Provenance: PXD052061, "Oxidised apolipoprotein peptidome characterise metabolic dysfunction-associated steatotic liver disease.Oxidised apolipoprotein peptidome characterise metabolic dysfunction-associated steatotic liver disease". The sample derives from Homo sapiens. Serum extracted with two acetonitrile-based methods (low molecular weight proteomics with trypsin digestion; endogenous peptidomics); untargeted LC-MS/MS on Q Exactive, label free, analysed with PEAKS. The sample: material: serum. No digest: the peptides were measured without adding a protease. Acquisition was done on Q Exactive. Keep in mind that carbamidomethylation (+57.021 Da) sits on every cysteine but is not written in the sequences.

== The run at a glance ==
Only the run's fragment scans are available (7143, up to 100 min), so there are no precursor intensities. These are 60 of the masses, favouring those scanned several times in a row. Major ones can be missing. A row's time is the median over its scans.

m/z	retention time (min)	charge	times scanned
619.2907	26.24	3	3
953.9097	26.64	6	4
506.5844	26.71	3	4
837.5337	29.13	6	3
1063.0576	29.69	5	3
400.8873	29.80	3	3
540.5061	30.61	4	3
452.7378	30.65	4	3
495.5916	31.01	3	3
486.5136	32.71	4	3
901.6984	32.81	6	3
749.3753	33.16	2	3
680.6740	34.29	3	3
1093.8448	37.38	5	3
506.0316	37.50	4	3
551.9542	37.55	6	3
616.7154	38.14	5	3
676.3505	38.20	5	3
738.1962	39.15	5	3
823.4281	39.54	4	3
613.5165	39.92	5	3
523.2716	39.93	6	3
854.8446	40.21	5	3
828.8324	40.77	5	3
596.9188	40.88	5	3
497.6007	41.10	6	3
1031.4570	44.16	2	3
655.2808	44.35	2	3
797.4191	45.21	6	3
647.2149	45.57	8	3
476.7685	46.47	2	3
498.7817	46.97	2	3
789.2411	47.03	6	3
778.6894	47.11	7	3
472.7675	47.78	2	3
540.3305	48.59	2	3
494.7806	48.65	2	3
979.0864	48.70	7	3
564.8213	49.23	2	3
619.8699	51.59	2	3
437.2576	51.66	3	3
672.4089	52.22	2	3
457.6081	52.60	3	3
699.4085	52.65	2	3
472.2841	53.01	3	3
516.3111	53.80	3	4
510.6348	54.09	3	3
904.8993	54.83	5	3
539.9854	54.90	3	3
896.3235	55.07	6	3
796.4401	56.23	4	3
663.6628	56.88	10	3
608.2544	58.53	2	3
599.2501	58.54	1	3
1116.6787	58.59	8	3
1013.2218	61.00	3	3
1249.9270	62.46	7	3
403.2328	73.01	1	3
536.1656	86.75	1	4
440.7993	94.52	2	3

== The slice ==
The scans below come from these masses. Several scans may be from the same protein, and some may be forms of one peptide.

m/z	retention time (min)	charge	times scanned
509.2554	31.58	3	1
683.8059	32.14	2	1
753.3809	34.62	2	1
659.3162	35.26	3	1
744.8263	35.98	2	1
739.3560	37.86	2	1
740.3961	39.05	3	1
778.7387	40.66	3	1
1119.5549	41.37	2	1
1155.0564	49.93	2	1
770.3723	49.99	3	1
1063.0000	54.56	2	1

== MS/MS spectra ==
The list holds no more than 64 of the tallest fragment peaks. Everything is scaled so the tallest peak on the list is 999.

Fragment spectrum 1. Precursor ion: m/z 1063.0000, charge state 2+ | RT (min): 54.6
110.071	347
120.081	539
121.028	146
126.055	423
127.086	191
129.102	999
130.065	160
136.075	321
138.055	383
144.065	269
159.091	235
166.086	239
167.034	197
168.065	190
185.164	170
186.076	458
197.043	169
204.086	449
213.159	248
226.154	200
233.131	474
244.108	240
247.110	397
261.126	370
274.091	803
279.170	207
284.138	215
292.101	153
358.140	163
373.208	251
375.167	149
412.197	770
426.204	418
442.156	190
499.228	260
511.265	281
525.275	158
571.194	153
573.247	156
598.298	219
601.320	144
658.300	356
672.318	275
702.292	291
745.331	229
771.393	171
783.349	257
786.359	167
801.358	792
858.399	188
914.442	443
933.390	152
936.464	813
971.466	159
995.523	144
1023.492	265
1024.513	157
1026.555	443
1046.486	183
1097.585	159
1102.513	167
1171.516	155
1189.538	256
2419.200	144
Candidates:
1. IVEGSDAEIGMSPWQVM[Oxidation]LF (confidence 99%)
Fragment assignments: 120.081: imm. F; 159.091: imm. W; 166.086: y1+; 185.164: a2+; 213.159: b2+; 279.170: y2+; 375.167: int QVM[Oxidation]; 412.197: int PWQ; 426.204: y3+; 499.228: int SPWQ; 511.265: int PWQV; 525.275: y4+; 658.300: int PWQVM[Oxidation]; 672.318: b7+; 783.349: b8-H2O+; 801.358: b8+; 914.442: b9+; 936.464: y7+; 971.466: b10+; 1023.492: y8+; 1102.513: b11+; 1171.516: b12-H2O+; 1189.538: b12+

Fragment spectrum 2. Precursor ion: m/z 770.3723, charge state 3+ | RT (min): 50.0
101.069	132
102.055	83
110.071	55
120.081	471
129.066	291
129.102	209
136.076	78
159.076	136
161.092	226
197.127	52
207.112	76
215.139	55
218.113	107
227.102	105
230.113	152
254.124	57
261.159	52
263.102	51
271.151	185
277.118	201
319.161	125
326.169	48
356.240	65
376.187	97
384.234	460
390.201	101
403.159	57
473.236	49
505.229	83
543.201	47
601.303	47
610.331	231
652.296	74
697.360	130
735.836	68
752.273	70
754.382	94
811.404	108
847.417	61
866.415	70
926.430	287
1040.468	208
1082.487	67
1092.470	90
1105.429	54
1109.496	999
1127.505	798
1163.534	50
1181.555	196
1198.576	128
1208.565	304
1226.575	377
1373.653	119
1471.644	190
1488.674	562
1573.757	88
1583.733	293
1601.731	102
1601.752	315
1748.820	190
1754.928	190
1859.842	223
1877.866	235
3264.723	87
Candidates:
1. NRIPESGGDNSVFDIFELTGAA (confidence 99%)
Fragment assignments: 102.055: imm. E; 120.081: imm. F; 129.066: int GA; 159.076: int TG; 161.092: y2+; 197.127: int LT-H2O; 215.139: int LT; 218.113: y3+; 227.102: int PE; 230.113: int TGA; 254.124: b2-NH3+; 261.159: int IF; 263.102: int FD; 271.151: b2+; 277.118: int FE; 319.161: y4+; 356.240: a3+; 376.187: int FDI; 384.234: b3+; 390.201: int IFE; 505.229: int DIFE; 543.201: int PESGGD; 610.331: b5+; 697.360: b6+; 735.836: b14-H2O++; 754.382: b7+; 811.404: b8+; 926.430: b9+; 1040.468: b10+; 1109.496: b11-H2O+; 1127.505: b11+; 1198.576: a12+; 1208.565: b12-H2O+; 1226.575: b12+; 1373.653: b13+; 1471.644: b14-NH3+; 1488.674: b14+; 1573.757: a15+; 1583.733: b15-H2O+; 1601.752: b15+; 1748.820: b16+; 1859.842: b17-H2O+; 1877.866: b17+

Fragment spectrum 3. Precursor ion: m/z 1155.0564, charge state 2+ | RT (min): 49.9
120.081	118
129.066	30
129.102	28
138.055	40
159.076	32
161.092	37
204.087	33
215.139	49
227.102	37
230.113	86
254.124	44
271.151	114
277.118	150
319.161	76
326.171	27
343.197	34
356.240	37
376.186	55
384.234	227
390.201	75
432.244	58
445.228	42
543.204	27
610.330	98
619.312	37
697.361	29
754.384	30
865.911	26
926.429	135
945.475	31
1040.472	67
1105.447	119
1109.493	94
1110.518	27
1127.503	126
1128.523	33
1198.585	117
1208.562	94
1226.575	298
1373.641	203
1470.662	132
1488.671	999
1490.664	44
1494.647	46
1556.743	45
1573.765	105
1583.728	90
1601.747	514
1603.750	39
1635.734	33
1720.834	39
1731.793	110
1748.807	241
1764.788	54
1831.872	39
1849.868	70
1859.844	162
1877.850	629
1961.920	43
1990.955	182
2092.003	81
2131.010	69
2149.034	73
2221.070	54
Same neutral mass as scan 2, at another charge and at about the same time. Recurring here: that scan's b12+, b13+, b14+, b15+, b16+, b17+, y2+ and y4+.
Candidates:
1. NRIPESGGDNSVFDIFELTGAA (confidence 99%)
Fragment assignments: 120.081: imm. F; 129.066: int GA; 159.076: int TG; 161.092: y2+; 215.139: int LT; 227.102: int PE; 230.113: int TGA; 254.124: b2-NH3+; 271.151: b2+; 277.118: int FE; 319.161: y4+; 343.197: int LTGA; 356.240: a3+; 376.186: int FDI; 384.234: b3+; 390.201: int IFE; 432.244: y5+; 543.204: int PESGGD; 610.330: b5+; 697.361: b6+; 754.384: b7+; 865.911: b16-H2O++; 926.429: b9+; 1040.472: b10+; 1109.493: b11-H2O+; 1110.518: b21++; 1127.503: b11+; 1198.585: a12+; 1208.562: b12-H2O+; 1226.575: b12+; 1373.641: b13+; 1470.662: b14-H2O+; 1488.671: b14+; 1573.765: a15+; 1583.728: b15-H2O+; 1601.747: b15+; 1720.834: a16+; 1731.793: b16-NH3+; 1748.807: b16+; 1849.868: a17+; 1859.844: b17-H2O+; 1877.850: b17+; 1990.955: b18+; 2092.003: b19+; 2131.010: b20-H2O+; 2149.034: b20+

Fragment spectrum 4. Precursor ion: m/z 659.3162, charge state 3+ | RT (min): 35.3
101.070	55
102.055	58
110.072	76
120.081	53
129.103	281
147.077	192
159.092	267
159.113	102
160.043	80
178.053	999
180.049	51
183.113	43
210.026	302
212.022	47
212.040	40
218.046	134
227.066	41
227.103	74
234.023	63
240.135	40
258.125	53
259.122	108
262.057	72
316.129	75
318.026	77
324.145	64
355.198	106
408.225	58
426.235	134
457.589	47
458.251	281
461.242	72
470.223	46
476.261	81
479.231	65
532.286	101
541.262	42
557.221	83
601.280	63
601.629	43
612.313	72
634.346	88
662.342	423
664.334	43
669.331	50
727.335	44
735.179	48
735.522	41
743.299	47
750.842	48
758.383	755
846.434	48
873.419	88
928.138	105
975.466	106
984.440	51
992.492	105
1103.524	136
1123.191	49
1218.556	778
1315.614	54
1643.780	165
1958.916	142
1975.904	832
Candidates:
1. [Gln->pyro-Glu]-QVKHWPSEQDPEKAWGA (confidence 99%)
Fragment assignments: 101.070: imm. Q; 102.055: imm. E; 110.072: imm. H; 147.077: y2+; 159.092: imm. W; 183.113: a2+; 227.103: int PE; 258.125: int AW; 324.145: int HW; 355.198: int PEK; 426.235: int PEKA; 458.251: b4-H2O+; 470.223: int DPEK; 476.261: b4+; 479.231: b8-H2O++; 532.286: y5+; 557.221: int PSEQD; 612.313: int PEKAW; 634.346: a5+; 662.342: b5+; 750.842: y13++; 758.383: y7+; 846.434: b7+; 873.419: y8+; 975.466: b8+; 984.440: y9-NH3+; 1103.524: b9+; 1218.556: b10+; 1315.614: b11+; 1643.780: b14+

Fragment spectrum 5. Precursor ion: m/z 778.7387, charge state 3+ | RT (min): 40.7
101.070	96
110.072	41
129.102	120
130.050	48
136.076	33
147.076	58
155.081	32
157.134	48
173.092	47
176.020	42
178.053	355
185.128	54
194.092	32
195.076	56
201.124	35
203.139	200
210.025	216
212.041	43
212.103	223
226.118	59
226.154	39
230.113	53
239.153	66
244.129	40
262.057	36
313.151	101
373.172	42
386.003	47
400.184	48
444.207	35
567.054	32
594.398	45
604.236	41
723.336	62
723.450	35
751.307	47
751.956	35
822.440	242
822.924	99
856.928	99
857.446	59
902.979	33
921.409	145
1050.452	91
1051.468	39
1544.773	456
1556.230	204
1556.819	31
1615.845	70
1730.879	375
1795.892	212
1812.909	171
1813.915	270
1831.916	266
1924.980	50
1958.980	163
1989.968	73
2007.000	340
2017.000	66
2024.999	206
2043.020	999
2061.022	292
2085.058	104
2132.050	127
Candidates:
1. DKEACFAVEGPKLVVSTQTALA (confidence 99%)
Fragment assignments: 101.070: imm. Q; 155.081: int GP; 173.092: int TA; 185.128: y2-H2O+; 203.139: y2+; 212.103: int TQ-H2O; 226.118: b2-H2O+; 226.154: int PK; 230.113: int TQ; 244.129: b2+; 373.172: b3+; 444.207: b4+; 604.236: b5+; 751.307: b6+; 856.928: b16-H2O++; 921.409: b8+; 1050.452: b9+; 1544.773: b14+; 1730.879: b16+; 1813.915: b17-H2O+; 1831.916: b17+; 2043.020: b19-H2O+; 2061.022: b19+; 2132.050: b20+

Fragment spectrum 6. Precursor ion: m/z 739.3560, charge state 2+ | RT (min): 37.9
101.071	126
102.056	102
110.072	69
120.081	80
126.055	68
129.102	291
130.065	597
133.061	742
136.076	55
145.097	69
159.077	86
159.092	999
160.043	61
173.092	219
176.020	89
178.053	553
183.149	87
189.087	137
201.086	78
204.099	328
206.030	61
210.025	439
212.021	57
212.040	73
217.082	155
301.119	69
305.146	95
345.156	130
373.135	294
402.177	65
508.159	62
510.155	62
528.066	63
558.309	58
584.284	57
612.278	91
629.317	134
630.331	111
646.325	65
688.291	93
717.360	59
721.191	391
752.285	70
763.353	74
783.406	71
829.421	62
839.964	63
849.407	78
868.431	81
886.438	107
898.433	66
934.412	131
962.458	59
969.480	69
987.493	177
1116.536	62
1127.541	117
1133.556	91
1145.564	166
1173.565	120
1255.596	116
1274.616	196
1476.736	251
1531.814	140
Candidates:
1. TGWGNLKETWTAN (confidence 99%)
Fragment assignments: 102.056: imm. E; 133.061: y1+; 159.077: b2+; 159.092: imm. W; 204.099: y2+; 305.146: y3+; 345.156: b3+; 402.177: b4+; 612.278: b6-NH3+; 629.317: b6+; 849.407: y7+; 868.431: b8-H2O+; 886.438: b8+; 969.480: b9-H2O+; 987.493: b9+; 1116.536: y10-NH3+; 1133.556: y10+; 1173.565: b10+; 1274.616: b11+

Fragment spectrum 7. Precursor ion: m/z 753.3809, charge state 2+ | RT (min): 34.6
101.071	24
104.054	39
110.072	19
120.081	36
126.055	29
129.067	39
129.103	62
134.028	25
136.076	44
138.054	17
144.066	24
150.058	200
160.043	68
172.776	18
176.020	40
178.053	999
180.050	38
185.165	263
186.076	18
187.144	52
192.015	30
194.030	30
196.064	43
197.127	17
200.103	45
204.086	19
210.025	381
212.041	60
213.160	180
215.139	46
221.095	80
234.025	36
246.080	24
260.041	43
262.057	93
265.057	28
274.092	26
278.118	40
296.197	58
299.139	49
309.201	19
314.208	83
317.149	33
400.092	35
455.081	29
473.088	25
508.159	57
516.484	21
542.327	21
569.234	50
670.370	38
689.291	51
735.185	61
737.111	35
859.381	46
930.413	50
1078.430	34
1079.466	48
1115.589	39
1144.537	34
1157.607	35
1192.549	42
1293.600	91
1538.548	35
Candidates:
1. VLTIDEKGTEAAGAM (confidence 99%)
Fragment assignments: 104.054: imm. M; 150.058: y1+; 185.165: a2+; 200.103: int AAG; 213.160: b2+; 221.095: y2+; 278.118: y3+; 296.197: b3-H2O+; 314.208: b3+; 689.291: y8-H2O+; 1079.466: y11+; 1157.607: b11+; 1192.549: y12+; 1293.600: y13+

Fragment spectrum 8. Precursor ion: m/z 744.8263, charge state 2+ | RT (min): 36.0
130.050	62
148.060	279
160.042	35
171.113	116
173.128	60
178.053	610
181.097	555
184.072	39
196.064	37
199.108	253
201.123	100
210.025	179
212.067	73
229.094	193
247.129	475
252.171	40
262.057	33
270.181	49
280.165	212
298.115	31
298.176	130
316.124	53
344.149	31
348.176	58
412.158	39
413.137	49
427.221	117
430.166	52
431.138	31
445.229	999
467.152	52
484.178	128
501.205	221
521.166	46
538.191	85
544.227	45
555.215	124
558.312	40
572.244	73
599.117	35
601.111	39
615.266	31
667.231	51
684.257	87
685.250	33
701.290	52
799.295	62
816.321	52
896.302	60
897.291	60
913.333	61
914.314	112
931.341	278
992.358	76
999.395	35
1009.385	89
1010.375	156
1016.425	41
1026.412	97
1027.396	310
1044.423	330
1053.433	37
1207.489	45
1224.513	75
Candidates:
1. NNSNAAEDDLPTVE (confidence 99%)
Fragment assignments: 130.050: y1-H2O+; 148.060: y1+; 171.113: int PT-CO; 173.128: int TV-CO; 181.097: int PT-H2O; 199.108: int PT; 201.123: int TV; 212.067: b2-NH3+; 229.094: b2+; 247.129: y2+; 280.165: int PTV-H2O; 298.115: b3-H2O+; 298.176: int PTV; 316.124: b3+; 348.176: y3+; 412.158: b4-H2O+; 413.137: b4-NH3+; 427.221: y4-H2O+; 430.166: b4+; 431.138: int AEDD; 445.229: y4+; 484.178: b5-NH3+; 501.205: b5+; 555.215: b6-NH3+; 558.312: y5+; 572.244: b6+; 684.257: b7-NH3+; 701.290: b7+; 799.295: b8-NH3+; 816.321: b8+; 913.333: b9-H2O+; 914.314: b9-NH3+; 931.341: b9+; 1016.425: a10+; 1026.412: b10-H2O+; 1027.396: b10-NH3+; 1044.423: b10+; 1224.513: b12-H2O+

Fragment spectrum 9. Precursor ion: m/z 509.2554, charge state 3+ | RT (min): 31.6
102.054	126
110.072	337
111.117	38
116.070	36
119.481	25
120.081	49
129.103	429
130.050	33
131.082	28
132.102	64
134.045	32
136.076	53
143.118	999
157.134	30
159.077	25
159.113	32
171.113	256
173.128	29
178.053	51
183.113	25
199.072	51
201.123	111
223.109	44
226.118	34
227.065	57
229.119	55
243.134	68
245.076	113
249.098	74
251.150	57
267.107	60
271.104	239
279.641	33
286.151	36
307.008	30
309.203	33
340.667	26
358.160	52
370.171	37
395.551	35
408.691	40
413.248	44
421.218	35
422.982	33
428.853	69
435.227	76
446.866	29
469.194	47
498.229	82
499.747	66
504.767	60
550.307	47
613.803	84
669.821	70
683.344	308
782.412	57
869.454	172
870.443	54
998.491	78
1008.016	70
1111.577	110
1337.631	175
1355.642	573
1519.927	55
Candidates:
1. AVEDLESVGKGAVHD (confidence 99%)
Fragment assignments: 102.054: imm. E; 110.072: imm. H; 134.045: y1+; 143.118: a2+; 171.113: b2+; 201.123: int VE-CO; 227.065: int ED-H2O; 229.119: int VE; 243.134: int LE; 245.076: int ED; 271.104: y2+; 358.160: int EDL; 370.171: y3+; 435.227: y9++; 498.229: y5+; 499.747: y10++; 613.803: y12++; 683.344: y7+; 782.412: y8+; 869.454: y9+; 998.491: y10+; 1111.577: y11+; 1337.631: y13-H2O+; 1355.642: y13+

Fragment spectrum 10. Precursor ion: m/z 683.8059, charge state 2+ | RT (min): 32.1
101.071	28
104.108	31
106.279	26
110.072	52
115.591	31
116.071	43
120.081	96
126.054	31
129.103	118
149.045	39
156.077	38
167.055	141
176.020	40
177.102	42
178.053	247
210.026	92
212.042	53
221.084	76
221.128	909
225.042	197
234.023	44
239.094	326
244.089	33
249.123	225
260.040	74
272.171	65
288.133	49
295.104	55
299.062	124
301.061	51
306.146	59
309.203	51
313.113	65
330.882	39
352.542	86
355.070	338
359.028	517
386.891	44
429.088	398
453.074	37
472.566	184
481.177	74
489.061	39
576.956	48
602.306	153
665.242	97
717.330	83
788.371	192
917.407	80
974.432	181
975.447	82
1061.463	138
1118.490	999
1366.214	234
Candidates:
1. TFGSGEADCGLRP (confidence 99%)
Fragment assignments: 116.071: y1+; 120.081: imm. F; 221.128: a2+; 249.123: b2+; 272.171: y2+; 288.133: b3-H2O+; 306.146: b3+; 602.306: y5+; 717.330: y6+; 788.371: y7+; 917.407: y8+; 974.432: y9+; 1061.463: y10+; 1118.490: y11+

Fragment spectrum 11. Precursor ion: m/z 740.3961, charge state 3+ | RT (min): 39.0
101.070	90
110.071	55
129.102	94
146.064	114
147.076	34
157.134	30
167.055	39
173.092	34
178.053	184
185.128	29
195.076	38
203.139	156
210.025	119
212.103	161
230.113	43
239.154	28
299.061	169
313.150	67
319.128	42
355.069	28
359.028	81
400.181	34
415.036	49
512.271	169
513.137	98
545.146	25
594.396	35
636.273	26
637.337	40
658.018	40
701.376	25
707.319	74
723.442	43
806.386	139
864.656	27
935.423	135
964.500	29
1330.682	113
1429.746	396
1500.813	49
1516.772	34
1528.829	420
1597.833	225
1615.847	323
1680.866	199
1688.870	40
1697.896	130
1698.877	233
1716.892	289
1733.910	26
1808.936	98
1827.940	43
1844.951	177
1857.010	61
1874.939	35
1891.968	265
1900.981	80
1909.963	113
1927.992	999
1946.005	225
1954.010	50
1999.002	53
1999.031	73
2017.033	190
Relative to scan 5, the neutral mass is about 115.03 Da lighter. The peaks in common include scan 5's y2+. Moved by the same mass: scan 5's b6+ to 636.273 (b5+ here), b8+ to 806.386 (b7+ here), b9+ to 935.423 (b8+ here), b14+ to 1429.746 (b13+ here), b16+ to 1615.847 (b15+ here).
Candidates:
1. KEACFAVEGPKLVVSTQTALA (confidence 99%)
Fragment assignments: 101.070: imm. Q; 173.092: int TA; 185.128: y2-H2O+; 203.139: y2+; 212.103: int TQ-H2O; 230.113: int TQ; 636.273: b5+; 707.319: b6+; 806.386: b7+; 935.423: b8+; 964.500: b18-H2O++; 1330.682: b12+; 1429.746: b13+; 1500.813: a14+; 1528.829: b14+; 1597.833: b15-H2O+; 1615.847: b15+; 1698.877: b16-H2O+; 1716.892: b16+; 1827.940: b17-NH3+; 1844.951: b17+; 1927.992: b18-H2O+; 1946.005: b18+; 1999.031: b19-H2O+; 2017.033: b19+

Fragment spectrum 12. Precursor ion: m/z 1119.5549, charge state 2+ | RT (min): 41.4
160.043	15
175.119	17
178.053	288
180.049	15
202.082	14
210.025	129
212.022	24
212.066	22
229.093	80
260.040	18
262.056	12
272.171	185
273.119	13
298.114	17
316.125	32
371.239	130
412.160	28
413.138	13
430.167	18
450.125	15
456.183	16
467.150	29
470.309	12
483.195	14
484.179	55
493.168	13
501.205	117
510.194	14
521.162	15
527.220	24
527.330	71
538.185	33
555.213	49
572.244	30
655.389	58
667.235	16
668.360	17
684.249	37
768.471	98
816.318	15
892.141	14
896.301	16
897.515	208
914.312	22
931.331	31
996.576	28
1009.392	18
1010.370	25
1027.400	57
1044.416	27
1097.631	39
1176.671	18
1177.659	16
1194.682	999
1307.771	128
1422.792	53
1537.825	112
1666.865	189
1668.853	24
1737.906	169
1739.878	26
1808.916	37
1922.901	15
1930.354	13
Compared with scan 8, the neutral mass is about 749.46 Da heavier. The peaks in common include that scan's b2+, b3+, b4+, b5+, b6+, b8+, b9+ and b10+. Shifted by that mass: scan 8's y1+ to 897.515 (y8+ here), y2+ to 996.576 (y9+ here), y3+ to 1097.631 (y10+ here), y4+ to 1194.682 (y11+ here), y5+ to 1307.771 (y12+ here).
Candidates:
1. NNSNAAEDDLPTVELQGVVPR (confidence 99%)
Fragment assignments: 175.119: y1+; 202.082: int NS; 212.066: b2-NH3+; 229.093: b2+; 272.171: y2+; 273.119: int SNA; 298.114: b3-H2O+; 316.125: b3+; 371.239: y3+; 412.160: b4-H2O+; 413.138: b4-NH3+; 430.167: b4+; 470.309: y4+; 483.195: b5-H2O+; 484.179: b5-NH3+; 501.205: b5+; 527.330: y5+; 555.213: b6-NH3+; 572.244: b6+; 655.389: y6+; 668.360: int PTVELQ; 768.471: y7+; 816.318: b8+; 897.515: y8+; 914.312: b9-NH3+; 931.331: b9+; 996.576: y9+; 1027.400: b10-NH3+; 1044.416: b10+; 1097.631: y10+; 1176.671: y11-H2O+; 1177.659: y11-NH3+; 1194.682: y11+; 1307.771: y12+; 1422.792: y13+; 1537.825: y14+; 1666.865: y15+; 1737.906: y16+

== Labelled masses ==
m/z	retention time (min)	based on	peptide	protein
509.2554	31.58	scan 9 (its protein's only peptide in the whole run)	AVEDLESVGKGAVHD	DCD, a contaminant (rests on one peptide)
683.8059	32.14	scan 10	TFGSGEADCGLRP	F2
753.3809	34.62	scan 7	VLTIDEKGTEAAGAM	SERPINA1
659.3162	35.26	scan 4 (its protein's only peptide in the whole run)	[Gln->pyro-Glu]-QVKHWPSEQDPEKAWGA	PRAP1 (rests on one peptide)
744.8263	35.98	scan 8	NNSNAAEDDLPTVE	F13A1
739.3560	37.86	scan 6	TGWGNLKETWTAN	F2
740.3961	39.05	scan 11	KEACFAVEGPKLVVSTQTALA	ALB of Bos taurus, a contaminant
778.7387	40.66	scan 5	DKEACFAVEGPKLVVSTQTALA	ALB of Bos taurus, a contaminant
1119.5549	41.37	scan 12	NNSNAAEDDLPTVELQGVVPR	F13A1
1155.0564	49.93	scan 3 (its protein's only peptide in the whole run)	NRIPESGGDNSVFDIFELTGAA	THBS1 (rests on one peptide)
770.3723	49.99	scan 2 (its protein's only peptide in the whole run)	NRIPESGGDNSVFDIFELTGAA	THBS1 (rests on one peptide)
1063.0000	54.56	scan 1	IVEGSDAEIGMSPWQVM[Oxidation]LF	F2

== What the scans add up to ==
- Scans 1, 6 and 10: 3 peptides of Prothrombin (F2, P00734). These scans cover residues 328-340, 364-382 and 502-514 of its 622 residues.
- Scans 5 and 11: 2 peptides of Albumin (ALB, P02769, Bos taurus), a common contaminant. These scans cover residues 586-607 of its 607 residues.
- Scans 8 and 12: 2 peptides of Coagulation factor XIII A chain (F13A1, P00488). These scans cover residues 18-38 of its 732 residues.